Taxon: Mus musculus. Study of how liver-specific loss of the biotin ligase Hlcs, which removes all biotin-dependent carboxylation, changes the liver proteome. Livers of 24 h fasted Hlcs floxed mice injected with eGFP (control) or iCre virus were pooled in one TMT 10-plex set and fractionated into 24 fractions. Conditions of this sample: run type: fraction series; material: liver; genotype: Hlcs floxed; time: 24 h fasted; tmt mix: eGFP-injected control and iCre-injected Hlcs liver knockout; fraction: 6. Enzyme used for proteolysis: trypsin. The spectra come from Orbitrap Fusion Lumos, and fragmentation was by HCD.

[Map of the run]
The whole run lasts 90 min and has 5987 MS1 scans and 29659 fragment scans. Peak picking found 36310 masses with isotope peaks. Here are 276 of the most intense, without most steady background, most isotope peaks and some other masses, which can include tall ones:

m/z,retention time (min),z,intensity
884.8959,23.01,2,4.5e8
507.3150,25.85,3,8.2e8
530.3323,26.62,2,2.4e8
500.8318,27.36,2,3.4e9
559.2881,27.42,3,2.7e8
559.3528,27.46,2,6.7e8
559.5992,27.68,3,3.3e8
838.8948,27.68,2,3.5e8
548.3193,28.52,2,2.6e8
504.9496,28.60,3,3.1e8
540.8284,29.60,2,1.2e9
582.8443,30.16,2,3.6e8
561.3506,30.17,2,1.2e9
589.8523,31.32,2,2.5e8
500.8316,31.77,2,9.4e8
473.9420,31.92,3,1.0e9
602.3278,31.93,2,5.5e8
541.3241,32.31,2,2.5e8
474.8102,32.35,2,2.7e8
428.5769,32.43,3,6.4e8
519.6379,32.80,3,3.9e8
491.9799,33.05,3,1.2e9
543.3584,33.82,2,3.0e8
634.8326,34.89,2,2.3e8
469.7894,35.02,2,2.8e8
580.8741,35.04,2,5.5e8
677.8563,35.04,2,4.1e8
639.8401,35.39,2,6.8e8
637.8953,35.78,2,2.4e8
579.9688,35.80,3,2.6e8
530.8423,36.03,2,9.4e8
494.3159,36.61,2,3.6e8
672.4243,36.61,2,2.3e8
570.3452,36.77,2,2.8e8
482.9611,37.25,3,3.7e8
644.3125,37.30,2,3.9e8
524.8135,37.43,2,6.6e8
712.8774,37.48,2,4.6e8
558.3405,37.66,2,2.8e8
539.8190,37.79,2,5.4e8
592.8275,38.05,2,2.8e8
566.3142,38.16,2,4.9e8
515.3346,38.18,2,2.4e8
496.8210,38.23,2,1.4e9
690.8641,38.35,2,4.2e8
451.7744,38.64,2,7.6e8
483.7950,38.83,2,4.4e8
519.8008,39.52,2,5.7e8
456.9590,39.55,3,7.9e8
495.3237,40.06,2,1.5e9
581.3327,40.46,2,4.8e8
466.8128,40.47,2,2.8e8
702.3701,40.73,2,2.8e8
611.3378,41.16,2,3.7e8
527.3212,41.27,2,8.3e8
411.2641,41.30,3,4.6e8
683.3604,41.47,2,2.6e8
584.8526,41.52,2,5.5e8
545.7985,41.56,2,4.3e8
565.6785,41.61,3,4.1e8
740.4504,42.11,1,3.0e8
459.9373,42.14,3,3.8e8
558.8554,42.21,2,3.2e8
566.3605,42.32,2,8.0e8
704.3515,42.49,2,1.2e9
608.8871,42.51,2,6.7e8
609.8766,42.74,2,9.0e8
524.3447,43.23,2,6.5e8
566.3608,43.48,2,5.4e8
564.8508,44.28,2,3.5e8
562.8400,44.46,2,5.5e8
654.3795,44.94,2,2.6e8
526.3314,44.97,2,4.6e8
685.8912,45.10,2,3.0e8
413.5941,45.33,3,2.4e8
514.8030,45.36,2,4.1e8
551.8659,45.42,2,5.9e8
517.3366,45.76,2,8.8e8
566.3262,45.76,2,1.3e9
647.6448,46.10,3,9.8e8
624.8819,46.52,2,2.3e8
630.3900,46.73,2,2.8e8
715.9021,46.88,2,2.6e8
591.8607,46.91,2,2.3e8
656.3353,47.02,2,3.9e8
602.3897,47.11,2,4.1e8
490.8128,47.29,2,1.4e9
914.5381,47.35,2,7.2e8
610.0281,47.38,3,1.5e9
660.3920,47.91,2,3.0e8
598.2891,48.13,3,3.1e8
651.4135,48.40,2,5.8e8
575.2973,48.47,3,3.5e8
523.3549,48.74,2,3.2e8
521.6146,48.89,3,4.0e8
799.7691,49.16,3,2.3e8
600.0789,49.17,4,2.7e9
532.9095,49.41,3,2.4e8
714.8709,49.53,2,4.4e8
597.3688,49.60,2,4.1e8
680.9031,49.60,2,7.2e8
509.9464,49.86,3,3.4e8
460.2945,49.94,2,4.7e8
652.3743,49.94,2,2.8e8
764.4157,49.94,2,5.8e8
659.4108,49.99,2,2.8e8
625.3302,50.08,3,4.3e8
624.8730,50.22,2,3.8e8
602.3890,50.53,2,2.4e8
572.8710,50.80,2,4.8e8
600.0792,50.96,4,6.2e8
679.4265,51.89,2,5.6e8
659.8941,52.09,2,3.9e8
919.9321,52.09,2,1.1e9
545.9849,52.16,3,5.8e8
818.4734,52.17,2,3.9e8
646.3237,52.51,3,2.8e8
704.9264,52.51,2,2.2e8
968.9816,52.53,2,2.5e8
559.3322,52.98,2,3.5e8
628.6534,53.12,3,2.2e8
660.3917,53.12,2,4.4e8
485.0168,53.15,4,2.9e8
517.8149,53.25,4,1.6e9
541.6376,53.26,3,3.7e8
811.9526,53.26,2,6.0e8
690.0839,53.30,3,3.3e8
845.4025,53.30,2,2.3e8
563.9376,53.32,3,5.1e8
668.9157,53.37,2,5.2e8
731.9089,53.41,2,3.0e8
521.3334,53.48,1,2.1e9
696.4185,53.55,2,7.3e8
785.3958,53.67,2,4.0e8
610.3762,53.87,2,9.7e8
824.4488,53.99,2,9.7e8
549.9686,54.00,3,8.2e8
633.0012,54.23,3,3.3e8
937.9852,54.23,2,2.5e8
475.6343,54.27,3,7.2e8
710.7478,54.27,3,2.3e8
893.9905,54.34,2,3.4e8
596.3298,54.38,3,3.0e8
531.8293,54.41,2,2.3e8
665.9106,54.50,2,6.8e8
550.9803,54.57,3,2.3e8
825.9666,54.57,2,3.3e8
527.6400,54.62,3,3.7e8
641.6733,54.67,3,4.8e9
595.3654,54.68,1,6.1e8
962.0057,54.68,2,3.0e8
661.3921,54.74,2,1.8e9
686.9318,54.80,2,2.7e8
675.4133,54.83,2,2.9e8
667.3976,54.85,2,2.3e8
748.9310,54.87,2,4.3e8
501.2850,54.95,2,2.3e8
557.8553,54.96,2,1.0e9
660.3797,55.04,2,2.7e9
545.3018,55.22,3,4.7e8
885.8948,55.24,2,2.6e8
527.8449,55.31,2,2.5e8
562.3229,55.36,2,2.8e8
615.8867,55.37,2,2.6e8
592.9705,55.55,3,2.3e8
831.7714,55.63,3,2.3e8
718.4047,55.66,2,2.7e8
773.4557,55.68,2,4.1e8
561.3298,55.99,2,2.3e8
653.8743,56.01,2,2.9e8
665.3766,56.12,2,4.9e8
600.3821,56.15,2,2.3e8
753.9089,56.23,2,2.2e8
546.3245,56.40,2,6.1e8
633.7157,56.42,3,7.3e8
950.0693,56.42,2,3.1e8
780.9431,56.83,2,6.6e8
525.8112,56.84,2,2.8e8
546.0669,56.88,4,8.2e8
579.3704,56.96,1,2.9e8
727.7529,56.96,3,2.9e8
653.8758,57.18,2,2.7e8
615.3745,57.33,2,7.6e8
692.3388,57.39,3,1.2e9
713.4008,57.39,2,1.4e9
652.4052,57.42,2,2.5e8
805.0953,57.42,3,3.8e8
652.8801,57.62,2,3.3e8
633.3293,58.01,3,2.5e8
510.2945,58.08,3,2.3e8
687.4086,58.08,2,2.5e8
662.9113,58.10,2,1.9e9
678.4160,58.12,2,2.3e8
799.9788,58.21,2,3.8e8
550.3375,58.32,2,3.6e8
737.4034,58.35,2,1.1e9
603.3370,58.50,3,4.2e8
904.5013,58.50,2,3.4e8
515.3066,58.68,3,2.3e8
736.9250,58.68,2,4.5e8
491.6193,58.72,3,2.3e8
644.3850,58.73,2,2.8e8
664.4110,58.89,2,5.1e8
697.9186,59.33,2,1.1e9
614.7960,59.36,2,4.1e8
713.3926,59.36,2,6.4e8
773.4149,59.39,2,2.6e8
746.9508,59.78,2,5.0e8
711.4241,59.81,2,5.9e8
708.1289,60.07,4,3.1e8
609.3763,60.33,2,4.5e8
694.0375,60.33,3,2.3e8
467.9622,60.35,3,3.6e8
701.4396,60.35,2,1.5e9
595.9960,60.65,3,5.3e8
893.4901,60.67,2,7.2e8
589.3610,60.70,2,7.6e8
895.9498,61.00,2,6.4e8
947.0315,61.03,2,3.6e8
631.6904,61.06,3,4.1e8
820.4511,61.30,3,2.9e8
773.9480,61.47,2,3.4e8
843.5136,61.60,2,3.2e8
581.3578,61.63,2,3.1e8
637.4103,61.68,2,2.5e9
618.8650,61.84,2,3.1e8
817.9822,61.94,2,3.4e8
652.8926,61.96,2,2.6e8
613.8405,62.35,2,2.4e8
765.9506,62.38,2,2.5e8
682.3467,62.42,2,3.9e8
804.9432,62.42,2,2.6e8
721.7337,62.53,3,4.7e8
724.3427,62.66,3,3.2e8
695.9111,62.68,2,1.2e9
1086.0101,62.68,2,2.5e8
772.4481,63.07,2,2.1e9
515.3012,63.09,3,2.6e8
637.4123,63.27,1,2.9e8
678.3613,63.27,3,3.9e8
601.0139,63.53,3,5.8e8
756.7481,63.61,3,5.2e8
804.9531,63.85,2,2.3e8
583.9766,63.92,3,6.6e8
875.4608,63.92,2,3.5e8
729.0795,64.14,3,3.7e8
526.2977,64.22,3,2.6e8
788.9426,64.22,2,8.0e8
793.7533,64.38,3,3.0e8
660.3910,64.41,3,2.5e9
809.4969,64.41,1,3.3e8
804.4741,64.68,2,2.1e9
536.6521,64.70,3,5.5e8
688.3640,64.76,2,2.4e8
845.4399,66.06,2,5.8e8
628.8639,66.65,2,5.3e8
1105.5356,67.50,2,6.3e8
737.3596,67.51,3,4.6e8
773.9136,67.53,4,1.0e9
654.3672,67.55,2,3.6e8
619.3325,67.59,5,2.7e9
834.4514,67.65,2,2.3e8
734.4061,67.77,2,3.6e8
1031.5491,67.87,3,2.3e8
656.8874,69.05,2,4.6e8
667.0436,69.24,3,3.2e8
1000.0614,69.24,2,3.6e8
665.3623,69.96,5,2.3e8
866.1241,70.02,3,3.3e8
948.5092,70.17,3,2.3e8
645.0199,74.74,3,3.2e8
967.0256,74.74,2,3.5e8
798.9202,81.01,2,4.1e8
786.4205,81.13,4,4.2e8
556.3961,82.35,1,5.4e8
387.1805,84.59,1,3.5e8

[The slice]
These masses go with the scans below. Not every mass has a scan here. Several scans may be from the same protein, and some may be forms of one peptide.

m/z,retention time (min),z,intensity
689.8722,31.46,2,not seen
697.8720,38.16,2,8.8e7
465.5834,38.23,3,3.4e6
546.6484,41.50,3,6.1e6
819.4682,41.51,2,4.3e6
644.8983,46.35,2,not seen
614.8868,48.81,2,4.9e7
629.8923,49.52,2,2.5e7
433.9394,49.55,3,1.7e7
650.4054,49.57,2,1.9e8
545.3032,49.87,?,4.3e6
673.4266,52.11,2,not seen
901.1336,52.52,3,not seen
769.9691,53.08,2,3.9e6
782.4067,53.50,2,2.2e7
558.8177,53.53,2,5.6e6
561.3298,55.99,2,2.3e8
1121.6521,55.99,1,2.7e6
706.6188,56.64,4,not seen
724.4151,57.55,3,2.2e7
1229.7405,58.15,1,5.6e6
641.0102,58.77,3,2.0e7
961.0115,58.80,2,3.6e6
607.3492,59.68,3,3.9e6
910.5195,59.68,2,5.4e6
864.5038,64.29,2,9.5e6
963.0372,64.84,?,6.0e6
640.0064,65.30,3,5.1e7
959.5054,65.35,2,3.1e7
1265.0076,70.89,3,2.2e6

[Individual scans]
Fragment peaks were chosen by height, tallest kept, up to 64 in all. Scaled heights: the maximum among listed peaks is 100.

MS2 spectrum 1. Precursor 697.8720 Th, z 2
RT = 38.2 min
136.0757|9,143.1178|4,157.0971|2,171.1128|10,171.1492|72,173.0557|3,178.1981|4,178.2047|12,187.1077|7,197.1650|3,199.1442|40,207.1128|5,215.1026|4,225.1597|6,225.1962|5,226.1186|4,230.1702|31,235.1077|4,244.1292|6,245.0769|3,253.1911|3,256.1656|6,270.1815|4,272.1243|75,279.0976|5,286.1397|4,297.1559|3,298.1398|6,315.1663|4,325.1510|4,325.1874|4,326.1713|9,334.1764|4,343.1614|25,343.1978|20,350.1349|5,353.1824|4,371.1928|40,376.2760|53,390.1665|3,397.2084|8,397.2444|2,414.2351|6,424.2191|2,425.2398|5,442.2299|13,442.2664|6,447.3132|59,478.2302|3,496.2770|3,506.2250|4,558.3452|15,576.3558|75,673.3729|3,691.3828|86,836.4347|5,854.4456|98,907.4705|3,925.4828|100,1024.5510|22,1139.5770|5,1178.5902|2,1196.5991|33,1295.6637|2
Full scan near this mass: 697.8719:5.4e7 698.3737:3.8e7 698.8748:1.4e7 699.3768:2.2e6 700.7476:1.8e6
Peak identities:
376.2760	y1 +K(tmt)
447.3132	y2 +A
576.3558	y3 +E
691.3828	y4 +D
854.4456	y5 +Y
925.4828	y6 +A
1024.5510	y7 +V
1139.5770	y8 +D
1196.5991	y9 +G
1295.6637	y10 +V
199.1442	b2 +VV
256.1656	b3 +G
371.1928	b4 +D
558.3452	y3-H2O
673.3729	y4-H2O
836.4347	y5-H2O
907.4705	y6-H2O
1178.5902	y9-H2O
353.1824	b4-H2O
171.1492	a2
343.1978	a4
143.1178	int VA-CO
157.0971	int VG
171.1128	int VA
173.0557	int GD
187.1077	int DV-CO
207.1128	int AY-CO
215.1026	int DV
235.1077	int AY
245.0769	int DE
272.1243	int VGD
279.0976	int YD
286.1397	int DVA
334.1764	int VAY
343.1614	int GDVA
350.1349	int AYD
136.0757	immonium Y
230.1702	intact tag
Sequences that fit:
#1 VVGDVAYDEAK(tmt), probability 99%
Protein: C-1-tetrahydrofolate synthase, cytoplasmic (Mthfd1, Q922D8)

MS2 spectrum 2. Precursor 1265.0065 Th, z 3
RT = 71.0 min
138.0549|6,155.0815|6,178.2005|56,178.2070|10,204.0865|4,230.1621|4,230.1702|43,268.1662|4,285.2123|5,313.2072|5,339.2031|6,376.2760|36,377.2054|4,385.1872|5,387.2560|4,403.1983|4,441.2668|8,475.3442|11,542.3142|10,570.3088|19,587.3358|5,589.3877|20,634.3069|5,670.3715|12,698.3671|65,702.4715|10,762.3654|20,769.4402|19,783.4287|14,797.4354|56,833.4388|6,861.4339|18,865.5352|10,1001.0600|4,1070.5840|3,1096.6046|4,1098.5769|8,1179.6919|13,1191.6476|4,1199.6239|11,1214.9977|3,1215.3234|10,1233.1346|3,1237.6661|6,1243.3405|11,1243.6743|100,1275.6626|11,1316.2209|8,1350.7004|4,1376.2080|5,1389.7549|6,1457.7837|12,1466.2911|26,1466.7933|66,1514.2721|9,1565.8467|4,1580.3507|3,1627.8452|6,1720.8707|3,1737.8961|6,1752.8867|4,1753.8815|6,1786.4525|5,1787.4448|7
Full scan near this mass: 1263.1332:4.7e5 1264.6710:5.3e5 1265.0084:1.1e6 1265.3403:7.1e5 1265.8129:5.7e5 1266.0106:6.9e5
Peak identities:
376.2760	y1 +K(tmt)
475.3442	y2 +V
589.3877	y3 +N
702.4715	y4 +I
865.5352	y5 +Y
1179.6919	y8 +SNL
1565.8467	y11 +RDD
783.4287	y11++
1737.8961	y13 +GD
1466.2911	y25++
377.2054	b1 +(tmt)-M(ox)
634.3069	b3 +QE
762.3654	b4 +Q
861.4339	b5 +V
1720.8707	y13-NH3
1457.7837	y25-NH3++
441.2668	b2-CH4SO
570.3088	b3-CH4SO
698.3671	b4-CH4SO
797.4354	b5-CH4SO
1098.5769	b8-CH4SO
1199.6239	b9-CH4SO
1466.7933	b12-CH4SO
833.4388	a5
1243.3405	parent-CH4SO+++
268.1662	int PGL
339.2031	int PGLA
403.1983	int PGFT
230.1702	intact tag
1243.6743	parent-CH4SO+++ isotope
Sequences that fit:
#1 (tmt)-M(ox)QEQVPGFTPGLAILQVGDRDDSNLYINVK(tmt) via the M+1 peak, probability 85%
#2 (tmt)-M(ox)QEQVPGFTPGLAILQ(deam)VGDRDDSNLYINVK(tmt), probability 5%
Protein: C-1-tetrahydrofolate synthase, cytoplasmic (Mthfd1, Q922D8)

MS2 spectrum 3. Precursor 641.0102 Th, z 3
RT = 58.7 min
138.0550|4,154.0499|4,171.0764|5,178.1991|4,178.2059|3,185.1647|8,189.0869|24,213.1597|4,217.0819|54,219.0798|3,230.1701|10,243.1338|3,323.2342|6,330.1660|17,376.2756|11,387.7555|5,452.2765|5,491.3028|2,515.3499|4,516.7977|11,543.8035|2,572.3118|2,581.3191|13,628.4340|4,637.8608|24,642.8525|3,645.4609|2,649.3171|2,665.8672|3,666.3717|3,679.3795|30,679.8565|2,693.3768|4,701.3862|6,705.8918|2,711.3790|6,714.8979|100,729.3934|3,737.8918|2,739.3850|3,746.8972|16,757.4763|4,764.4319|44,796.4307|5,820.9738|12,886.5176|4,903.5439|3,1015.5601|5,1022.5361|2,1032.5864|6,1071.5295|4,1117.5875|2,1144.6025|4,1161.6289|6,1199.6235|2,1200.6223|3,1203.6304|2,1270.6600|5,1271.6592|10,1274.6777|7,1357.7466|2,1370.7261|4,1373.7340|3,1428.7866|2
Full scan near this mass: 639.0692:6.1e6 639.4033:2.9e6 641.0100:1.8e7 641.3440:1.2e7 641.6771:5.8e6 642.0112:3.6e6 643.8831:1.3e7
Peak identities:
376.2756	y1 +K(tmt)
645.4609	y3 +LR
323.2342	y3++
387.7555	y4++ +E
903.5439	y5 +E
452.2765	y5++
1032.5864	y6 +E
516.7977	y6++
1161.6289	y7 +E
581.3191	y7++
637.8608	y8++ +L
711.3790	y9++ +M(ox)
746.8972	y10++ +A
796.4307	y11++ +V
217.0819	b2 +SE
330.1660	b3 +L
515.3499	y2-NH3
628.4340	y3-NH3
757.4763	y4-NH3
886.5176	y5-NH3
1015.5601	y6-NH3
1144.6025	y7-NH3
572.3118	y7-H2O++
1357.7466	y9-CH4SO
679.3795	y9-CH4SO++
1428.7866	y10-CH4SO
714.8979	y10-CH4SO++
737.8918	y10-H2O++
764.4319	y11-CH4SO++
189.0869	a2
185.1647	int LV-CO
213.1597	int LV
219.0798	int AM(ox)
243.1338	int EL
230.1701	intact tag
Sequences that fit:
#1 SELVAM(ox)LEEEELRK(tmt), probability 99%
Protein: ADP-ribosylation factor-like protein 1 (Arl1, P61211)

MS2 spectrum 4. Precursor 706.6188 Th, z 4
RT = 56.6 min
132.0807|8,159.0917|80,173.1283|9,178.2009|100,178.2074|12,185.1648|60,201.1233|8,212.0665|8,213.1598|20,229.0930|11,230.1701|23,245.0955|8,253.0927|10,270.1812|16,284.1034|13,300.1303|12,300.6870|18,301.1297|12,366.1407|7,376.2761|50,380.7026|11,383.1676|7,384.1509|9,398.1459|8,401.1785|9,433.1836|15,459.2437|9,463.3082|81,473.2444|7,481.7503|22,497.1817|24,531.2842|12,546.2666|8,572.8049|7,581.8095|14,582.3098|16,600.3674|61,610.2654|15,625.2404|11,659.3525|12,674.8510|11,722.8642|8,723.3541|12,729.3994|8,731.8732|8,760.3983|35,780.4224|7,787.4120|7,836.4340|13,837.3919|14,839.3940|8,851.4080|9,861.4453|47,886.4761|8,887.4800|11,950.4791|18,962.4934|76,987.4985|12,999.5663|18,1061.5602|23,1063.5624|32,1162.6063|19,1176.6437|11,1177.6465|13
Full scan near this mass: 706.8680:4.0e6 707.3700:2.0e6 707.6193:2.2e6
Peak identities:
376.2761	y1 +K(tmt)
463.3082	y2 +S
600.3674	y3 +H
300.6870	y3++
760.3983	y4 +C(cam)
380.7026	y4++
861.4453	y5 +T
962.4934	y6 +T
481.7503	y6++
1061.5602	y7 +V
531.2842	y7++
1162.6063	y8 +T
581.8095	y8++
213.1598	b2 +IV
270.1812	b3 +G
837.3919	b8
950.4791	b9 +L
1063.5624	b10 +L
1176.6437	b11 +L
572.8049	y8-H2O++
886.4761	b9-CH4SO
999.5663	b10-CH4SO
185.1648	a2
173.1283	int TV-CO
201.1233	int TV
229.0930	int NN
245.0955	int PM(ox)
253.0927	int HD
300.1303	int NNA
301.1297	int WN
401.1785	int NNAT
497.1817	int PM(ox)HD
610.2654	int PM(ox)HDL
723.3541	int PM(ox)HDLL
159.0917	immonium W
230.1701	intact tag
582.3098	y8++ isotope
1177.6465	b11 isotope
Sequences that fit:
#1 IVGAPM(ox)HDLLLWNNATVTTC(cam)HSK(tmt), probability 95%
Protein: C-1-tetrahydrofolate synthase, cytoplasmic (Mthfd1, Q922D8)

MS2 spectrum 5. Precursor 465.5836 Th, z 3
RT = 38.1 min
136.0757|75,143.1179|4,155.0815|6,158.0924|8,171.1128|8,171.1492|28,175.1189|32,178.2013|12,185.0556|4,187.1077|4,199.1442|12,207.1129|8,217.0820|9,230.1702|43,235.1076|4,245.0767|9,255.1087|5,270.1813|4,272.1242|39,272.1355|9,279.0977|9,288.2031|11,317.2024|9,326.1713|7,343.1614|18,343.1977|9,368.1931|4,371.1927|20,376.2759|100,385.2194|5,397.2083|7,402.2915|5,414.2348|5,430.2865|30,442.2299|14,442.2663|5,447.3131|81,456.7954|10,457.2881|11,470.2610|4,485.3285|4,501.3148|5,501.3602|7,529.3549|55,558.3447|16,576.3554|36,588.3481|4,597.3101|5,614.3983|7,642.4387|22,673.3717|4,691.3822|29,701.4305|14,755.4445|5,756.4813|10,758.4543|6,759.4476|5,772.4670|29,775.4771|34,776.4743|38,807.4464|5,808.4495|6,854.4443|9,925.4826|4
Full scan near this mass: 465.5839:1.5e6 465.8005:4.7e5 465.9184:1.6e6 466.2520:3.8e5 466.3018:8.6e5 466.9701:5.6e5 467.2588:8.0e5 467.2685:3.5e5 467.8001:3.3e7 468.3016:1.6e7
Same neutral mass as scan 1, in a different charge state and at about the same time. The peaks in common include that scan's b2, b4, y1, y2, y3, y4, y5 and y6.
Peak identities:
376.2759	y1 +K(tmt)
447.3131	y2 +A
576.3554	y3 +E
691.3822	y4 +D
854.4443	y5 +Y
925.4826	y6 +A
199.1442	b2 +VV
371.1927	b4 +GD
470.2610	b5 +V
430.2865	y2-NH3
558.3447	y3-H2O
673.3717	y4-H2O
171.1492	a2
343.1977	a4
442.2663	a5
143.1179	int VA-CO
171.1128	int VA
207.1129	int AY-CO
217.0820	int DE-CO
235.1076	int AY
245.0767	int DE
272.1242	int VGD
279.0977	int YD
343.1614	int GDVA
136.0757	immonium Y
230.1702	intact tag
Sequences that fit:
#1 VVGDVAYDEAK(tmt), probability 99%
Protein: C-1-tetrahydrofolate synthase, cytoplasmic (Mthfd1, Q922D8)

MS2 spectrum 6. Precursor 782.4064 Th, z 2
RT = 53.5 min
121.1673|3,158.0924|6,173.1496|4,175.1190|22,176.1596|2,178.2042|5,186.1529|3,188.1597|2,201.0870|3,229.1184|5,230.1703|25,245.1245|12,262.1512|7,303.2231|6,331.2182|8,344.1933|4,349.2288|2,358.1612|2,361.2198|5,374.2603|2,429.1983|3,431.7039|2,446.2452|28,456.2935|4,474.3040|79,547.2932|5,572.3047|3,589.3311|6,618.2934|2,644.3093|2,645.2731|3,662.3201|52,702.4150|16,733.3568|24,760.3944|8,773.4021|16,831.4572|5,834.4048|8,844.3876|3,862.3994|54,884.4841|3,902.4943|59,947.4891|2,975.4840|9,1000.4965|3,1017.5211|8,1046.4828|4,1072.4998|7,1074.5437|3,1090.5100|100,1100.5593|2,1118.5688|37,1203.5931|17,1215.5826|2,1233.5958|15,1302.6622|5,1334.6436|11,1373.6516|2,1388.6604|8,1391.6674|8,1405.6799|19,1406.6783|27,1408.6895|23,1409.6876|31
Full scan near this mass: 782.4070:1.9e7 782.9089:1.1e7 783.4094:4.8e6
Peak identities:
175.1190	y1 +R
262.1512	y2 +S
361.2198	y3 +V
474.3040	y4 +L
589.3311	y5 +D
702.4150	y6 +L
831.4572	y7 +E
902.4943	y8 +A
1017.5211	y9 +D
1118.5688	y10 +T
1233.5958	y11 +D
331.2182	b1 +(tmt)-T
446.2452	b2 +D
547.2932	b3 +T
662.3201	b4 +D
733.3568	b5 +A
862.3994	b6 +E
975.4840	b7 +L
1090.5100	b8 +D
1203.5931	b9 +L
1302.6622	b10 +V
158.0924	y1-NH3
245.1245	y2-NH3
344.1933	y3-NH3
456.2935	y4-H2O
572.3047	y5-NH3
884.4841	y8-H2O
1000.4965	y9-NH3
1100.5593	y10-H2O
1215.5826	y11-H2O
644.3093	b4-H2O
844.3876	b6-H2O
1072.4998	b8-H2O
303.2231	a1
834.4048	a6
947.4891	a7
773.4021	parent-H2O++
201.0870	int AE
229.1184	int LD
358.1612	int ELD
429.1983	int DAEL
230.1703	intact tag
Sequences that fit:
#1 (tmt)-TDTDAELDLVSR, probability 99%
Protein: C-1-tetrahydrofolate synthase, cytoplasmic (Mthfd1, Q922D8)

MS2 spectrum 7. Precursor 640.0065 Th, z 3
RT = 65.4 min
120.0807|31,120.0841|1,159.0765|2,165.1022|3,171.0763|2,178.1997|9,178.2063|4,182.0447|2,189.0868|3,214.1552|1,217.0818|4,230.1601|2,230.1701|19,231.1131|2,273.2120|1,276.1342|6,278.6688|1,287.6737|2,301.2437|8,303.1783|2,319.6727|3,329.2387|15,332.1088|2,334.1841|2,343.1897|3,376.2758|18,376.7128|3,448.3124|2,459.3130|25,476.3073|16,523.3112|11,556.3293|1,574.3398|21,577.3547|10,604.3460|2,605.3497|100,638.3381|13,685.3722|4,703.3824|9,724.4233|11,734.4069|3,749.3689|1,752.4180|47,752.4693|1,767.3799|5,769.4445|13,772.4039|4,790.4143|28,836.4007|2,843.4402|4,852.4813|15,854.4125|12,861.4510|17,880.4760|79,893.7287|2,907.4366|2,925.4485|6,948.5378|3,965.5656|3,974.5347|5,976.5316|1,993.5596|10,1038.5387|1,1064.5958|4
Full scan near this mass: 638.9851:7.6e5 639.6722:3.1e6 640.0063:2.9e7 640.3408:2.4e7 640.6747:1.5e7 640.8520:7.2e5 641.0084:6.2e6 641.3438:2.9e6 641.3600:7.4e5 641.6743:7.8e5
Peak identities:
376.2758	y1 +K(tmt)
523.3112	y2 +M(ox)
638.3381	y3 +D
319.6727	y3++
767.3799	y4 +E
854.4125	y5 +S
925.4485	y6 +A
1038.5387	y7 +L
329.2387	b1 +(tmt)-V
476.3073	b2 +F
605.3497	b3 +E
752.4180	b4 +F
880.4760	b5 +Q
993.5596	b6 +L
1064.5958	b7 +A
459.3130	y2-CH4SO
574.3398	y3-CH4SO
287.6737	y3-CH4SO++
703.3824	y4-CH4SO
749.3689	y4-H2O
790.4143	y5-CH4SO
836.4007	y5-H2O
861.4510	y6-CH4SO
907.4366	y6-H2O
974.5347	y7-CH4SO
734.4069	b4-H2O
976.5316	b6-NH3
301.2437	a1
448.3124	a2
577.3547	a3
724.4233	a4
852.4813	a5
965.5656	a6
159.0765	int AS
189.0868	int SE-CO
217.0818	int SE
276.1342	int FQ
332.1088	int SED
120.0807	immonium F
230.1701	intact tag
Sequences that fit:
#1 (tmt)-VFEFQLASEDM(ox)K(tmt), probability 99%
Protein: 3-alpha-hydroxysteroid dehydrogenase type 1 (Akr1c14, Q91WT7)

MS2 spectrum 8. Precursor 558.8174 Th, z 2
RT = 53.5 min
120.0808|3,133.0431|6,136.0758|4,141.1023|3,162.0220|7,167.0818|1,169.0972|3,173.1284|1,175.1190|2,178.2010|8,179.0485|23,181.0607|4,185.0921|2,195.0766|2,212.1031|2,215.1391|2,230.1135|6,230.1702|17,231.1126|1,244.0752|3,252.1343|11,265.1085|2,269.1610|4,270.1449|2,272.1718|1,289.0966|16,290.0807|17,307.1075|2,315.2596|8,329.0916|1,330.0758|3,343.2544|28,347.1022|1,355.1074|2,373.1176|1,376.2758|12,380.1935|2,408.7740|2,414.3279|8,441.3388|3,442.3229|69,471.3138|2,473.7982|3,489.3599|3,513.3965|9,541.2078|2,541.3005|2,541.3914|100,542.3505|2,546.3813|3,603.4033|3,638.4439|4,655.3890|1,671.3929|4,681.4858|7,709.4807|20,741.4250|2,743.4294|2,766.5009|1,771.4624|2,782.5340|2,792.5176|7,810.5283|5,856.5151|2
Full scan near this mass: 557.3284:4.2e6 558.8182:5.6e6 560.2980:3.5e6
Peak identities:
179.0485	y1 +C(cam)
307.1075	y2 +Q
343.2544	b1 +(tmt)-L
442.3229	b2 +V
541.3914	b3 +V
638.4439	b4 +P
709.4807	b5 +A
810.5283	b6 +T
289.0966	y2-H2O
290.0807	y2-NH3
792.5176	b6-H2O
315.2596	a1
414.3279	a2
513.3965	a3
681.4858	a5
782.5340	a6
141.1023	int PA-CO
169.0972	int PA
212.1031	int TQ-H2O
230.1135	int TQ
252.1343	int PAT-H2O
270.1449	int PAT
133.0431	immonium C(cam)
230.1702	intact tag
Sequences that fit:
#1 (tmt)-LVVPATQC(cam), probability 99%
Protein: Poly(rC)-binding protein 1 (Pcbp1, P60335)

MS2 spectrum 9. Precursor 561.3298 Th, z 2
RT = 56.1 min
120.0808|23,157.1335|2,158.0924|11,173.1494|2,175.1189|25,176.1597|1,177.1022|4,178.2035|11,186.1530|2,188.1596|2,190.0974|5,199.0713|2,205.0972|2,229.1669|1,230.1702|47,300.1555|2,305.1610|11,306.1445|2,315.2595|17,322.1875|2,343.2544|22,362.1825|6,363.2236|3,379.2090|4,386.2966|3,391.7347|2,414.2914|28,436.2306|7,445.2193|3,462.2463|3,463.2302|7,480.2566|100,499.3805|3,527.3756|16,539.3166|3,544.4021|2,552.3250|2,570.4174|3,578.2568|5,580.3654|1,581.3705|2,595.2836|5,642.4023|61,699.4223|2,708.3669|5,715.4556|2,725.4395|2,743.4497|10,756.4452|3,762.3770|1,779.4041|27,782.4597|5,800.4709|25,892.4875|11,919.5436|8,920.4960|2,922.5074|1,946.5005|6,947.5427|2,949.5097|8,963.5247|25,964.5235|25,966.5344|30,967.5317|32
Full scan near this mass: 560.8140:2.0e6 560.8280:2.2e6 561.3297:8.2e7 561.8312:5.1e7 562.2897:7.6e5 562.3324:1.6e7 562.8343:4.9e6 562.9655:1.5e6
Peak identities:
175.1189	y1 +R
322.1875	y2 +F
379.2090	y3 +G
480.2566	y4 +T
595.2836	y5 +D
708.3669	y6 +I
779.4041	y7 +A
343.2544	b1 +(tmt)-I
414.2914	b2 +A
527.3756	b3 +I
642.4023	b4 +D
743.4497	b5 +T
800.4709	b6 +G
947.5427	b7 +F
158.0924	y1-NH3
305.1610	y2-NH3
362.1825	y3-NH3
462.2463	y4-H2O
463.2302	y4-NH3
578.2568	y5-NH3
762.3770	y7-NH3
725.4395	b5-H2O
782.4597	b6-H2O
315.2595	a1
386.2966	a2
499.3805	a3
715.4556	a5
919.5436	a7
552.3250	parent-H2O++
177.1022	int GF-CO
205.0972	int GF
300.1555	int AID
306.1445	int TGF
120.0808	immonium F
230.1702	intact tag
Sequences that fit:
#1 (tmt)-IAIDTGFR, probability 99%
Protein: 3-alpha-hydroxysteroid dehydrogenase type 1 (Akr1c14, Q91WT7)

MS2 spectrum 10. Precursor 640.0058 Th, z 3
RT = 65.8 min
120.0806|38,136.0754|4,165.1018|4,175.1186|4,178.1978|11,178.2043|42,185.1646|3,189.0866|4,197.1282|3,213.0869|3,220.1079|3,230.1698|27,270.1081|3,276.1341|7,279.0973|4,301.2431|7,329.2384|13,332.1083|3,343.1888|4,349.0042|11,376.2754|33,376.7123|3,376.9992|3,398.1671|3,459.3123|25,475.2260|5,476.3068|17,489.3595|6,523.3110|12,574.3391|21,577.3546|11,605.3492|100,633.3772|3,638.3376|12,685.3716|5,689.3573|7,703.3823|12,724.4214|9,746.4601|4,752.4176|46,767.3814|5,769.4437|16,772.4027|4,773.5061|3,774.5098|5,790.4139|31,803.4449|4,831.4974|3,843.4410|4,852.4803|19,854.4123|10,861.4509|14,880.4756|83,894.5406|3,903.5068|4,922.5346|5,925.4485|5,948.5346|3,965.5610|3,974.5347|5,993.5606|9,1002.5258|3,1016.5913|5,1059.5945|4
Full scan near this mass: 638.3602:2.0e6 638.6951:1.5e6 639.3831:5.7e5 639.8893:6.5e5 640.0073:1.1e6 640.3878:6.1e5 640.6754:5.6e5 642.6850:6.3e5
The same precursor as scan 7 and at about the same time. Shared peaks include scan 7's b5, b6, y1, y2, y3, y4, y5 and y6.
Peak identities:
376.2754	y1 +K(tmt)
523.3110	y2 +M(ox)
638.3376	y3 +D
767.3814	y4 +E
854.4123	y5 +S
925.4485	y6 +A
329.2384	b1 +(tmt)-V
476.3068	b2 +F
605.3492	b3 +E
752.4176	b4 +F
880.4756	b5 +Q
993.5606	b6 +L
459.3123	y2-CH4SO
574.3391	y3-CH4SO
703.3823	y4-CH4SO
790.4139	y5-CH4SO
861.4509	y6-CH4SO
974.5347	y7-CH4SO
301.2431	a1
577.3546	a3
724.4214	a4
852.4803	a5
965.5610	a6
276.1341	int FQ
332.1083	int SED
120.0806	immonium F
230.1698	intact tag
Sequences that fit:
#1 (tmt)-VFEFQLASEDM(ox)K(tmt), probability 99%
Protein: 3-alpha-hydroxysteroid dehydrogenase type 1 (Akr1c14, Q91WT7)

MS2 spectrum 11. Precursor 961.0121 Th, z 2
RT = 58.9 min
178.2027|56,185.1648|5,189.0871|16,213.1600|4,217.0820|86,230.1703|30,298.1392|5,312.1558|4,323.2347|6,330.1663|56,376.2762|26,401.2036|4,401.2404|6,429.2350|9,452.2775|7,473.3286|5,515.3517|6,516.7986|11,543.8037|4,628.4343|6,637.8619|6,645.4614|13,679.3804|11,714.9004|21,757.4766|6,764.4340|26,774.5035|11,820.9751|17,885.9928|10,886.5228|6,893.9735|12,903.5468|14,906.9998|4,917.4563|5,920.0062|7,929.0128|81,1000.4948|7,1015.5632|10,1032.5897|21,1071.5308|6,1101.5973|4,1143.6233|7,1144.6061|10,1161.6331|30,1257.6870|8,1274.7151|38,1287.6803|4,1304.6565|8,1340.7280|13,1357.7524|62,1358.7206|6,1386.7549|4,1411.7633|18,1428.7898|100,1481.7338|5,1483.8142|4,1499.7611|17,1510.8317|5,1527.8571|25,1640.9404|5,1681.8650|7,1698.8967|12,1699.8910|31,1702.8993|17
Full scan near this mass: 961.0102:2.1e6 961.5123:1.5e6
Same neutral mass as scan 3, at another charge and at about the same time. Recurring here: scan 3's b2, b3, y1, y3, y5, y6, y7 and y8++.
Peak identities:
376.2762	y1 +K(tmt)
645.4614	y3 +LR
774.5035	y4 +E
903.5468	y5 +E
1032.5897	y6 +E
1161.6331	y7 +E
1274.7151	y8 +L
637.8619	y8++
217.0820	b2 +SE
330.1663	b3 +L
429.2350	b4 +V
515.3517	y2-NH3
628.4343	y3-NH3
757.4766	y4-NH3
886.5228	y5-NH3
1015.5632	y6-NH3
1143.6233	y7-H2O
1144.6061	y7-NH3
1257.6870	y8-NH3
1357.7524	y9-CH4SO
1428.7898	y10-CH4SO
1527.8571	y11-CH4SO
1640.9404	y12-CH4SO
312.1558	b3-H2O
189.0871	a2
401.2404	a4
929.0128	parent-CH4SO++
230.1703	intact tag
Sequences that fit:
#1 SELVAM(ox)LEEEELRK(tmt), probability 99%
Protein: ADP-ribosylation factor-like protein 1 (Arl1, P61211)

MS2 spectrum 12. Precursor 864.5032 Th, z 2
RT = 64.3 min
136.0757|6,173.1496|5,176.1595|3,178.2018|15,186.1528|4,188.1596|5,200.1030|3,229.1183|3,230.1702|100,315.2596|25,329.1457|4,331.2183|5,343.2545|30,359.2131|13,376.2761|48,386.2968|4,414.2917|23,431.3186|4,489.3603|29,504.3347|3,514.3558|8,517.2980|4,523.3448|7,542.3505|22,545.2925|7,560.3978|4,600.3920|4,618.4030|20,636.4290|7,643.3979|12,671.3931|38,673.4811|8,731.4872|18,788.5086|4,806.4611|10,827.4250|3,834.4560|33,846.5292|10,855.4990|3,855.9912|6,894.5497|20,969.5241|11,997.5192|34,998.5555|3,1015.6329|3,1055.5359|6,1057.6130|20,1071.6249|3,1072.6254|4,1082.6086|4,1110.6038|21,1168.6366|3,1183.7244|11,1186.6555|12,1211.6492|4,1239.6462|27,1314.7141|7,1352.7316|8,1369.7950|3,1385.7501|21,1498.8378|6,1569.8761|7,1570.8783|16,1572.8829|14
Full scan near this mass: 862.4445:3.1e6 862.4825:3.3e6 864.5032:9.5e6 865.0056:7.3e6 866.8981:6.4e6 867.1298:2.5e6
Peak identities:
376.2761	y1 +K(tmt)
489.3603	y2 +L
618.4030	y3 +E
731.4872	y4 +L
894.5497	y5 +Y
1057.6130	y6 +Y
1186.6555	y7 +E
1314.7141	y8 +Q
1385.7501	y9 +A
343.2545	b1 +(tmt)-I
414.2917	b2 +A
542.3505	b3 +Q
671.3931	b4 +E
834.4560	b5 +Y
997.5192	b6 +Y
1110.6038	b7 +L
1239.6462	b8 +E
1352.7316	b9 +L
600.3920	y3-H2O
1168.6366	y7-H2O
315.2596	a1
386.2968	a2
514.3558	a3
643.3979	a4
806.4611	a5
969.5241	a6
1082.6086	a7
1211.6492	a8
855.4990	parent-H2O++
855.9912	parent-NH3++
200.1030	int AQ
329.1457	int AQE
136.0757	immonium Y
230.1702	intact tag
Sequences that fit:
#1 (tmt)-IAQEYYLELK(tmt), probability 99%
Protein: NADH dehydrogenase [ubiquinone] 1 alpha subcomplex assembly factor 4 (Ndufaf4, Q9D1H6)

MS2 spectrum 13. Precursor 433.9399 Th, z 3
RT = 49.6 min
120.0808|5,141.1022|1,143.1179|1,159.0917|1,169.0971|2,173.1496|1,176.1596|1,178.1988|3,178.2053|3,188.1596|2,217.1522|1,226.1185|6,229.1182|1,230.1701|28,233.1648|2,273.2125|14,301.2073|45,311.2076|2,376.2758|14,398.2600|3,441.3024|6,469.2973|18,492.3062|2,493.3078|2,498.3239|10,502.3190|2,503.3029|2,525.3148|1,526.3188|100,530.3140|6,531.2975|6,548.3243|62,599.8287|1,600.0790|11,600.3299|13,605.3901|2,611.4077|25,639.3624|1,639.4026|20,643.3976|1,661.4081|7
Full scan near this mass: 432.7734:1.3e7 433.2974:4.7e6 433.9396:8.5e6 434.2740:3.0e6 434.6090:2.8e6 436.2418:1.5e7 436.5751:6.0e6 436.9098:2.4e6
Peak identities:
376.2758	y1 +K(tmt)
217.1522	y2++ +G
548.3243	y3 +N(deam)
661.4081	y4 +L
301.2073	b1 +(tmt)-A
398.2600	b2 +P
469.2973	b3 +A
526.3188	b4 +G
639.4026	b5 +I
530.3140	y3-H2O
531.2975	y3-NH3
643.3976	y4-H2O
273.2125	a1
441.3024	a3
498.3239	a4
611.4077	a5
141.1022	int PA-CO
169.0971	int PA
226.1185	int PAG
229.1182	int LN(deam)
230.1701	intact tag
Sequences that fit:
#1 (tmt)-APAGILN(deam)GK(tmt), probability 98%
Protein: C-1-tetrahydrofolate synthase, cytoplasmic (Mthfd1, Q922D8)

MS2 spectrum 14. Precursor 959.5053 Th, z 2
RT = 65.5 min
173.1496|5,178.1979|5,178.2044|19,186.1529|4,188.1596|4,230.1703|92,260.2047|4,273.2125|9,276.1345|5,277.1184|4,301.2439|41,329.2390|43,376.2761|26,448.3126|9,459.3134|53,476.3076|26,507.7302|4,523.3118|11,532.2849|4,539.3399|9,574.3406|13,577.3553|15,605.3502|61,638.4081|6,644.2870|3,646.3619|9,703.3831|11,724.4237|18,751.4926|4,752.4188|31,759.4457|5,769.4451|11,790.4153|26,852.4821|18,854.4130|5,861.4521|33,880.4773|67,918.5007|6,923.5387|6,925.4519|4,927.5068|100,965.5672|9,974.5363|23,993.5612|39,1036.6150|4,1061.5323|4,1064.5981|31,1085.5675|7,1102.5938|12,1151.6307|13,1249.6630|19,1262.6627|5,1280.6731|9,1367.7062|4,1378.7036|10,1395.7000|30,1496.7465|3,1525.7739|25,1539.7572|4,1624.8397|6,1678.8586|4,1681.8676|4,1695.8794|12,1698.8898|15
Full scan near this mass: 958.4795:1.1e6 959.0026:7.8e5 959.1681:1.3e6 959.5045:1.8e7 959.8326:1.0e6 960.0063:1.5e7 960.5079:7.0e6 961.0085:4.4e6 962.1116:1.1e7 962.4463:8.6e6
The same neutral mass as scan 10, at another charge and at about the same time. The peaks in common include that scan's b3, b4, b5, b6, y1, y2, y5 and y6.
Peak identities:
376.2761	y1 +K(tmt)
523.3118	y2 +M(ox)
854.4130	y5 +SED
925.4519	y6 +A
329.2390	b1 +(tmt)-V
476.3076	b2 +F
605.3502	b3 +E
752.4188	b4 +F
880.4773	b5 +Q
993.5612	b6 +L
1064.5981	b7 +A
1151.6307	b8 +S
1280.6731	b9 +E
1395.7000	b10 +D
459.3134	y2-CH4SO
574.3406	y3-CH4SO
703.3831	y4-CH4SO
790.4153	y5-CH4SO
861.4521	y6-CH4SO
974.5363	y7-CH4SO
1102.5938	y8-CH4SO
1249.6630	y9-CH4SO
1378.7036	y10-CH4SO
1525.7739	y11-CH4SO
1262.6627	b9-H2O
301.2439	a1
448.3126	a2
577.3553	a3
724.4237	a4
852.4821	a5
965.5672	a6
1367.7062	a10
927.5068	parent-CH4SO++
276.1345	int FQ
277.1184	int FE
230.1703	intact tag
Sequences that fit:
#1 (tmt)-VFEFQLASEDM(ox)K(tmt), probability 99%
Protein: 3-alpha-hydroxysteroid dehydrogenase type 1 (Akr1c14, Q91WT7)

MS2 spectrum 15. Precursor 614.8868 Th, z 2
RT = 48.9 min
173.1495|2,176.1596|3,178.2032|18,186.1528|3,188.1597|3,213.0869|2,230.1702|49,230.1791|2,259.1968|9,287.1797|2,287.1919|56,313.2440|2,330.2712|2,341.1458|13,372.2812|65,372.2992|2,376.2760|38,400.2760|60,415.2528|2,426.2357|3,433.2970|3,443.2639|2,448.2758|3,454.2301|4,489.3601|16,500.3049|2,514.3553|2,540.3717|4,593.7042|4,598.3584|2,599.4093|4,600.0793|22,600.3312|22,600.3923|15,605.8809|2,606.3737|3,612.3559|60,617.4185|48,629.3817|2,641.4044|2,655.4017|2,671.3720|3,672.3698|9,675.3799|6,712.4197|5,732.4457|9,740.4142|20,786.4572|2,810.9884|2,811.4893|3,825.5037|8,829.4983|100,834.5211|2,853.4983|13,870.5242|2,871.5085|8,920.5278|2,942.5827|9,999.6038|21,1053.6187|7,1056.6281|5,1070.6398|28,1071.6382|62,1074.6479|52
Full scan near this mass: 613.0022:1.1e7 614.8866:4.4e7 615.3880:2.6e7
Peak identities:
376.2760	y1 +K(tmt)
489.3601	y2 +L
617.4185	y3 +Q
732.4457	y4 +D
829.4983	y5 +P
415.2528	y5++
942.5827	y6 +L
287.1919	b1 +(tmt)-G
400.2760	b2 +L
612.3559	b4 +PD
740.4142	b5 +Q
853.4983	b6 +L
599.4093	y3-H2O
600.3923	y3-NH3
811.4893	y5-H2O
259.1968	a1
372.2812	a2
712.4197	a5
825.5037	a6
605.8809	parent-H2O++
606.3737	parent-NH3++
213.0869	int PD
341.1458	int PDQ
454.2301	int LPDQ
230.1702	intact tag
Sequences that fit:
#1 (tmt)-GLPDQLK(tmt), probability 99%
Protein: Glutathione S-transferase Mu 6 (Gstm6, O35660)

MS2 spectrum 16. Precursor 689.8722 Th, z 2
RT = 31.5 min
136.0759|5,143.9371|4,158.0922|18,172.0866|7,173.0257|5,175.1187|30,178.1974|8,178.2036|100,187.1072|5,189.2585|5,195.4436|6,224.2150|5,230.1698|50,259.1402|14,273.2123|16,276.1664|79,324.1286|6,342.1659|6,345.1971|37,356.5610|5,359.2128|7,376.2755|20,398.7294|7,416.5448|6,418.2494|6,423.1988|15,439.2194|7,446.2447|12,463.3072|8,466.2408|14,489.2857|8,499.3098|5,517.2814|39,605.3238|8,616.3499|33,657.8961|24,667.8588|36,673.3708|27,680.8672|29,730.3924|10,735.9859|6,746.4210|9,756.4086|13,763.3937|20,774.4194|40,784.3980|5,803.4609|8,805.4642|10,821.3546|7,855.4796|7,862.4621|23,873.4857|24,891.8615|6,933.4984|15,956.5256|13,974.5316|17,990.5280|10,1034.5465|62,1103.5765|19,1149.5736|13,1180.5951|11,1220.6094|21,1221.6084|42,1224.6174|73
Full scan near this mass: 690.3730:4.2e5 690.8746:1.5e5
Peak identities:
175.1187	y1 +R
276.1664	y2 +T
605.3238	y5 +VTE
763.3937	y7 +GT
862.4621	y8 +V
933.4984	y9 +A
1034.5465	y10 +T
345.1971	b1 +(tmt)-D
446.2447	b2 +T
517.2814	b3 +A
616.3499	b4 +V
673.3708	b5 +G
774.4194	b6 +T
873.4857	b7 +V
974.5316	b8 +T
1103.5765	b9 +E
158.0922	y1-NH3
259.1402	y2-NH3
756.4086	b6-H2O
855.4796	b7-H2O
956.5256	b8-H2O
418.2494	a2
489.2857	a3
746.4210	a6
680.8672	parent-H2O++
230.1698	intact tag
Sequences that fit:
#1 (tmt)-DTAVGTVTETR, probability 99%
Protein: KN motif and ankyrin repeat domains 1 (Kank1, E9Q238)

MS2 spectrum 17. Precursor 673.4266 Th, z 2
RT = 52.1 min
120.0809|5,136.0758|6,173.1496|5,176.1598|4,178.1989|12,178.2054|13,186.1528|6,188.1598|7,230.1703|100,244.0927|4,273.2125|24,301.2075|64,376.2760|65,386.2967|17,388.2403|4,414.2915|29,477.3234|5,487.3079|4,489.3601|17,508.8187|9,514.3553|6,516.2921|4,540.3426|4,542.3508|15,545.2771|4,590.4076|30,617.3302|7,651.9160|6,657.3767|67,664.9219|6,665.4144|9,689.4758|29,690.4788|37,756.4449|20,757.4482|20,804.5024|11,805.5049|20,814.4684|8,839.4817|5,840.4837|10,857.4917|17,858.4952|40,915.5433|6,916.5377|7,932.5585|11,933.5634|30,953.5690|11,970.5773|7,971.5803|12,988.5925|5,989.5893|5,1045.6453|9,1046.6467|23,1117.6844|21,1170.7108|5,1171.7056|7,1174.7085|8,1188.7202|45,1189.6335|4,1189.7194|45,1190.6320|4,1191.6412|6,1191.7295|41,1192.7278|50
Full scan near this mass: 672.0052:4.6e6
Peak identities:
376.2760	y1 +K(tmt)
489.3601	y2 +I
590.4076	y3 +T
689.4758	y4 +V
804.5024	y5 +D
932.5585	y6 +Q
1045.6453	y7 +I
301.2075	b1 +(tmt)-A
414.2915	b2 +I
542.3508	b3 +Q
657.3767	b4 +D
756.4449	b5 +V
857.4917	b6 +T
970.5773	b7 +I
915.5433	y6-NH3
839.4817	b6-H2O
273.2125	a1
386.2967	a2
514.3553	a3
244.0927	int QD
230.1703	intact tag
Sequences that fit:
#1 (tmt)-AIQDVTIK(tmt), probability 99%
Protein: RING finger protein 214 (Rnf214, Q8BFU3)

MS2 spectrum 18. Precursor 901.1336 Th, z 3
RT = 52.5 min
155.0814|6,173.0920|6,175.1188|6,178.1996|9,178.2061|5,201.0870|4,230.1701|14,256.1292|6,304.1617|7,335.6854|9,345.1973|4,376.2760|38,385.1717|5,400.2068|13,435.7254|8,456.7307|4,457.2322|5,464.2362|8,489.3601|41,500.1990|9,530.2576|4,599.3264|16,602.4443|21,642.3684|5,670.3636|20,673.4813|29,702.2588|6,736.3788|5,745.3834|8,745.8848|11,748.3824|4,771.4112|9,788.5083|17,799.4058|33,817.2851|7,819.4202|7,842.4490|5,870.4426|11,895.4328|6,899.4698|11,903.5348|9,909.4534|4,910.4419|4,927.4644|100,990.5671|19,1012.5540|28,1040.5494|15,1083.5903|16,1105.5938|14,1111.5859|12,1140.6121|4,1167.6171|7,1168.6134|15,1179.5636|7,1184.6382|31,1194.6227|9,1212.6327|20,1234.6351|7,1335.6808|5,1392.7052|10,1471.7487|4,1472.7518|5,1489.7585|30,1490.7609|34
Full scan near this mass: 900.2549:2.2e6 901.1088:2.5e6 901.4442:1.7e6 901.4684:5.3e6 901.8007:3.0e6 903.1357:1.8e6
Peak identities:
376.2760	y1 +K(tmt)
489.3601	y2 +L
602.4443	y3 +L
673.4813	y4 +A
788.5083	y5 +D
903.5348	y6 +D
990.5671	y7 +S
1105.5938	y8 +D
1234.6351	y9 +E
1335.6808	y10 +T
1392.7052	y11 +G
1489.7585	y12 +P
745.3834	y12++
599.3264	b7
670.3636	b8 +A
335.6854	b8++
799.4058	b9 +E
400.2068	b9++
870.4426	b10 +A
435.7254	b10++
927.4644	b11 +G
464.2362	b11++
1040.5494	b12 +I
1111.5859	b13 +A
1212.6327	b14 +T
1471.7487	y12-H2O
736.3788	y12-H2O++
909.4534	b11-H2O
910.4419	b11-NH3
1194.6227	b14-H2O
642.3684	a8
771.4112	a9
842.4490	a10
899.4698	a11
1012.5540	a12
1083.5903	a13
1184.6382	a14
155.0814	int PG
173.0920	int AT
201.0870	int AE
256.1292	int TPG
385.1717	int PGTE
500.1990	int PGTED
230.1701	intact tag
745.8848	y12++ isotope
1472.7518	y12-H2O isotope
1490.7609	y12 isotope
Sequences that fit:
#1 RAAAASAAEAGIATPGTEDSDDALLK(tmt), probability 99%
Protein: 26S proteasome non-ATPase regulatory subunit 4 (Psmd4, O35226)

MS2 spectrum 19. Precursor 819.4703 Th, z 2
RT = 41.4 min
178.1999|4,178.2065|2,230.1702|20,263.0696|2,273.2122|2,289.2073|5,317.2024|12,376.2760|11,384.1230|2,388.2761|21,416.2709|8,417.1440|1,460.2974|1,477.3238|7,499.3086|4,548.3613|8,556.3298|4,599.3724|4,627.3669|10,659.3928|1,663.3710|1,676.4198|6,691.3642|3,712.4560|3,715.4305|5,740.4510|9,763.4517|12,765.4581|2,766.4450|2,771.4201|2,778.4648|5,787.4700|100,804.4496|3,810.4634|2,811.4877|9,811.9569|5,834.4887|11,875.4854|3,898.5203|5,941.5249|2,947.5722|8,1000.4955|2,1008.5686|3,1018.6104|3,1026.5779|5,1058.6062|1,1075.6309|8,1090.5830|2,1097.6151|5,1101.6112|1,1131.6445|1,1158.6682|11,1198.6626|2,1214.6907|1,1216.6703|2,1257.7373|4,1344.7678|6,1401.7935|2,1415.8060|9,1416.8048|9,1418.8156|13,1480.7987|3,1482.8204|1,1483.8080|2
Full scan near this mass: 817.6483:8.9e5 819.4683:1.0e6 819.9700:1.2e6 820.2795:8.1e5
Peak identities:
376.2760	y1 +K(tmt)
477.3238	y2 +T
548.3613	y3 +A
676.4198	y4 +Q
763.4517	y5 +S
834.4887	y6 +A
947.5722	y7 +L
1018.6104	y8 +A
1075.6309	y9 +G
317.2024	b1 +(tmt)-S
416.2709	b2 +V
691.3642	b5 +M(ox)GA
804.4496	b6 +L
875.4854	b7 +A
1090.5830	b9 +SQ
460.2974	y2-NH3
659.3928	y4-NH3
1058.6062	y9-NH3
1158.6682	y10-CH4SO
1257.7373	y11-CH4SO
499.3086	b3-CH4SO
556.3298	b4-CH4SO
627.3669	b5-CH4SO
740.4510	b6-CH4SO
811.4877	b7-CH4SO
898.5203	b8-CH4SO
1026.5779	b9-CH4SO
1097.6151	b10-CH4SO
1198.6626	b11-CH4SO
289.2073	a1
388.2761	a2
663.3710	a5
787.4700	parent-CH4SO++
810.4634	parent-H2O++
230.1702	intact tag
Sequences that fit:
#1 (tmt)-SVM(ox)GALASQATK(tmt), probability 99%
Protein: 26S proteasome non-ATPase regulatory subunit 4 (Psmd4, O35226)

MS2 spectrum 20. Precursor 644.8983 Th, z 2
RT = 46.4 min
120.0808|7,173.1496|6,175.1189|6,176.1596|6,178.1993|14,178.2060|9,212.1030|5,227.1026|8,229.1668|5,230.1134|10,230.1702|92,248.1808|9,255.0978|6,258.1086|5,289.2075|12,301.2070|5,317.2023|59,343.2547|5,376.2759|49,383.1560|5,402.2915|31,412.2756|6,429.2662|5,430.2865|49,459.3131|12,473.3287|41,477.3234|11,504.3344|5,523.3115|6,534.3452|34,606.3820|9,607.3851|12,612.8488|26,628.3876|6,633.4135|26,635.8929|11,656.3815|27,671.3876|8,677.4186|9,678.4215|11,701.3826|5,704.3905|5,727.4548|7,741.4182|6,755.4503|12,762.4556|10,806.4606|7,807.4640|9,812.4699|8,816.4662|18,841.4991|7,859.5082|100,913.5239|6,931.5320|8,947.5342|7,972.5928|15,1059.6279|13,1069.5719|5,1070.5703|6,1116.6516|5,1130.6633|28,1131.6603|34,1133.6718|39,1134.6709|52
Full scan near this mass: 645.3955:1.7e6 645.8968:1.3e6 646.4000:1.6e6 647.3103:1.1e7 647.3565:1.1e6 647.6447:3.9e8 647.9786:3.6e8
Peak identities:
376.2759	y1 +K(tmt)
473.3287	y2 +P
816.4662	b6
913.5239	b7 +P
635.8929	parent-H2O++
230.1702	intact tag
Sequences that fit:
#1 (tmt)-GTILSDPK(tmt), probability 45%
#2 (tmt)-SPIETGVK(tmt), probability 15%
Protein: Sterile alpha motif domain-containing protein 9-like (Samd9l, Q69Z37), if the peptide is right

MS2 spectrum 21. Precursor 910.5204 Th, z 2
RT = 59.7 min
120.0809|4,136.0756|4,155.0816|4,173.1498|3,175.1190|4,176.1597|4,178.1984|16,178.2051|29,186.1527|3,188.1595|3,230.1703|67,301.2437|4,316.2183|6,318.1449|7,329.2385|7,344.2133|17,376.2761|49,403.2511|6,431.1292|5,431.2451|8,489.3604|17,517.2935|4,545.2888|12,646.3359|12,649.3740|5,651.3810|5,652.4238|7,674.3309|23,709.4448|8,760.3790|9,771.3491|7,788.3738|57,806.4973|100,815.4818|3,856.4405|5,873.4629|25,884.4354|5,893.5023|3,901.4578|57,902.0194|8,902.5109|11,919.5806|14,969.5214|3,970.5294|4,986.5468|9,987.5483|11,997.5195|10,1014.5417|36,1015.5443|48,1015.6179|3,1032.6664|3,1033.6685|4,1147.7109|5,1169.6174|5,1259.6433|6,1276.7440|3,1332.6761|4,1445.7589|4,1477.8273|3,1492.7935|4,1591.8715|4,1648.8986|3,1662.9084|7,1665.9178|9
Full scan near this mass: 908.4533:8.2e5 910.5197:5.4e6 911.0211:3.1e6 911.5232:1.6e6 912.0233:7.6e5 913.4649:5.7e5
Peak identities:
376.2761	y1 +K(tmt)
489.3604	y2 +L
652.4238	y3 +Y
709.4448	y4 +G
806.4973	y5 +P
919.5806	y6 +L
1032.6664	y7 +L
344.2133	b1 +(tmt)-N
431.2451	b2 +S
545.2888	b3 +N
674.3309	b4 +E
788.3738	b5 +N
901.4578	b6 +L
1014.5417	b7 +L
771.3491	b5-NH3
884.4354	b6-NH3
997.5195	b7-NH3
316.2183	a1
403.2511	a2
517.2935	a3
646.3359	a4
760.3790	a5
873.4629	a6
986.5468	a7
155.0816	int PG
318.1449	int PGY
136.0756	immonium Y
230.1703	intact tag
Sequences that fit:
#1 (tmt)-NSNENLLPGYLK(tmt), probability 99%
Protein: Serine beta-lactamase-like protein LACTB, mitochondrial (Lactb, Q9EP89)

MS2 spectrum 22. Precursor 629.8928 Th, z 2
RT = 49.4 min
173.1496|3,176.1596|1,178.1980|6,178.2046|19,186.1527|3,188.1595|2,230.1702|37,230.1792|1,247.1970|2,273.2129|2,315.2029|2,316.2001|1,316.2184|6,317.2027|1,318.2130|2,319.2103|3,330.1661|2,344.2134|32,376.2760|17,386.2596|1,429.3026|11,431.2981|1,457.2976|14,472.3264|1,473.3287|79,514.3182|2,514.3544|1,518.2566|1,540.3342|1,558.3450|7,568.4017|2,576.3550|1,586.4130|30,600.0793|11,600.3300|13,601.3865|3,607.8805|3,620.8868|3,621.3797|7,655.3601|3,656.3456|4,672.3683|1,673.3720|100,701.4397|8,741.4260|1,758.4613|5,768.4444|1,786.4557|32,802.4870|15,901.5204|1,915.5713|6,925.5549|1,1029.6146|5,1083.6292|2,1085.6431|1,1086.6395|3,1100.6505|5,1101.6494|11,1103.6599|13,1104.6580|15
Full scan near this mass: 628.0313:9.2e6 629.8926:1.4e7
Peak identities:
376.2760	y1 +K(tmt)
473.3287	y2 +P
586.4130	y3 +I
701.4397	y4 +D
802.4870	y5 +T
915.5713	y6 +I
344.2134	b1 +(tmt)-N
457.2976	b2 +I
558.3450	b3 +T
673.3720	b4 +D
786.4557	b5 +I
568.4017	y3-H2O
540.3342	b3-H2O
655.3601	b4-H2O
656.3456	b4-NH3
768.4444	b5-H2O
316.2184	a1
429.3026	a2
758.4613	a5
620.8868	parent-H2O++
621.3797	parent-NH3++
330.1661	int ITD
230.1702	intact tag
Sequences that fit:
#1 (tmt)-NITDIPK(tmt), probability 99%
Protein: NADH dehydrogenase [ubiquinone] 1 alpha subcomplex assembly factor 4 (Ndufaf4, Q9D1H6)

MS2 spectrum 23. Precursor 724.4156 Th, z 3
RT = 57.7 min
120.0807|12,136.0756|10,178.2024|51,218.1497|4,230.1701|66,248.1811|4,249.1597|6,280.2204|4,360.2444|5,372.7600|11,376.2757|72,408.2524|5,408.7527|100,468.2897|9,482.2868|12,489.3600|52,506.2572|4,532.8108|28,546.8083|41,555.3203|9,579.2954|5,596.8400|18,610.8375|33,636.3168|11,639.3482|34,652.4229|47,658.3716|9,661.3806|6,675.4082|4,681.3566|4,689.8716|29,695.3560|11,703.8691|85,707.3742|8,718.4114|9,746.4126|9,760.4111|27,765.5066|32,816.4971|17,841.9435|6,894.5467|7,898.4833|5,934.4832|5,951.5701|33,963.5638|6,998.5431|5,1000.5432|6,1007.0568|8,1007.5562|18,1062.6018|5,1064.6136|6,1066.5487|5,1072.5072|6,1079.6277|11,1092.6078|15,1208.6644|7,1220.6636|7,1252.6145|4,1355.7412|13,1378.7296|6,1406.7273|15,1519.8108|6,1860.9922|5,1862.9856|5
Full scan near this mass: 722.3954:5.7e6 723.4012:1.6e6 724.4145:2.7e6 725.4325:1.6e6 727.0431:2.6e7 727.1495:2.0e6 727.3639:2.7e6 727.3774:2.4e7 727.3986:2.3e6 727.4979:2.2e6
Peak identities:
376.2757	y1 +K(tmt)
489.3600	y2 +L
652.4229	y3 +Y
765.5066	y4 +L
894.5467	y5 +E
951.5701	y6 +G
1079.6277	y7 +Q
1208.6644	y8 +E
1355.7412	y9 +F
816.4971	b3 +(tmt)-K(tmt)ND
408.7527	b3++
963.5638	b4 +F
482.2868	b4++
1092.6078	b5 +E
546.8083	b5++
1220.6636	b6 +Q
610.8375	b6++
639.3482	b7++ +G
1406.7273	b8 +E
703.8691	b8++
1519.8108	b9 +L
760.4111	b9++
841.9435	b10++ +Y
898.4833	b11++ +L
1062.6018	y7-NH3
695.3560	b8-NH3++
1064.6136	a5
1378.7296	a8
718.4114	parent-H2O+++
120.0807	immonium F
136.0756	immonium Y
230.1701	intact tag
Sequences that fit:
#1 (tmt)-K(tmt)NDFEQGELYLK(tmt), probability 99%
Protein: Serine beta-lactamase-like protein LACTB, mitochondrial (Lactb, Q9EP89)

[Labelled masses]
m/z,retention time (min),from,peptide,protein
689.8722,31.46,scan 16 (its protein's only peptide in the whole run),(tmt)-DTAVGTVTETR,Kank1 (rests on one peptide)
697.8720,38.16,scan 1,VVGDVAYDEAK(tmt),Mthfd1
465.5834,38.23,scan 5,VVGDVAYDEAK(tmt),Mthfd1
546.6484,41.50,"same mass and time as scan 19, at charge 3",(tmt)-SVM(ox)GALASQATK(tmt),Psmd4
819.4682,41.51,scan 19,(tmt)-SVM(ox)GALASQATK(tmt),Psmd4
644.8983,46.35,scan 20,(tmt)-GTILSDPK(tmt) (only a guess),"Samd9l, if the peptide is right"
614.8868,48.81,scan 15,(tmt)-GLPDQLK(tmt),Gstm6
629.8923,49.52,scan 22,(tmt)-NITDIPK(tmt),Ndufaf4
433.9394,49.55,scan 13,(tmt)-APAGILN(deam)GK(tmt),Mthfd1
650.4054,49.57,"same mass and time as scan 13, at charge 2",(tmt)-APAGILN(deam)GK(tmt),Mthfd1
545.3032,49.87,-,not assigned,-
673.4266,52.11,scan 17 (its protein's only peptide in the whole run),(tmt)-AIQDVTIK(tmt),Rnf214 (rests on one peptide)
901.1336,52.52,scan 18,RAAAASAAEAGIATPGTEDSDDALLK(tmt),Psmd4
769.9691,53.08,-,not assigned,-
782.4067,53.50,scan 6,(tmt)-TDTDAELDLVSR,Mthfd1
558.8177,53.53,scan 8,(tmt)-LVVPATQC(cam),Pcbp1
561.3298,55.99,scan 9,(tmt)-IAIDTGFR,Akr1c14
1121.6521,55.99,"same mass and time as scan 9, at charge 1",(tmt)-IAIDTGFR,Akr1c14
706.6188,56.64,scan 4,IVGAPM(ox)HDLLLWNNATVTTC(cam)HSK(tmt),Mthfd1
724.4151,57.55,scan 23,(tmt)-K(tmt)NDFEQGELYLK(tmt),Lactb
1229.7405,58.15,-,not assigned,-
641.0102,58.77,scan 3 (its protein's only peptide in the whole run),SELVAM(ox)LEEEELRK(tmt),Arl1 (rests on one peptide)
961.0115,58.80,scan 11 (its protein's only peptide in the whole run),SELVAM(ox)LEEEELRK(tmt),Arl1 (rests on one peptide)
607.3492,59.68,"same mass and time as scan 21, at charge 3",(tmt)-NSNENLLPGYLK(tmt),Lactb
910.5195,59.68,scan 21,(tmt)-NSNENLLPGYLK(tmt),Lactb
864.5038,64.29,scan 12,(tmt)-IAQEYYLELK(tmt),Ndufaf4
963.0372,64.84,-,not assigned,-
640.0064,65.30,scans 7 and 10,(tmt)-VFEFQLASEDM(ox)K(tmt),Akr1c14
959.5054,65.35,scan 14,(tmt)-VFEFQLASEDM(ox)K(tmt),Akr1c14
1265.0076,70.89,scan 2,(tmt)-M(ox)QEQVPGFTPGLAILQVGDRDDSNLYINVK(tmt) via the M+1 peak,Mthfd1

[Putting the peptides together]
- Scans 1, 2, 4, 5, 6 and 13: 5 peptides of C-1-tetrahydrofolate synthase, cytoplasmic (Mthfd1, Q922D8). These scans cover residues 2-10, 27-56, 176-198, 252-262 and 761-772 of its 935 residues.
- Scans 7, 9, 10 and 14: 2 peptides of 3-alpha-hydroxysteroid dehydrogenase type 1 (Akr1c14, Q91WT7). These scans cover residues 40-47 and 283-294 of its 323 residues.
- Scans 12 and 22: 2 peptides of NADH dehydrogenase [ubiquinone] 1 alpha subcomplex assembly factor 4 (Ndufaf4, Q9D1H6). These scans cover residues 103-109 and 136-145 of its 173 residues.
- Scans 18 and 19: 2 peptides of 26S proteasome non-ATPase regulatory subunit 4 (Psmd4, O35226). These scans cover residues 237-262 and 353-364 of its 376 residues.
- Scans 21 and 23: 2 peptides of Serine beta-lactamase-like protein LACTB, mitochondrial (Lactb, Q9EP89). These scans cover residues 288-299 and 429-440 of its 551 residues.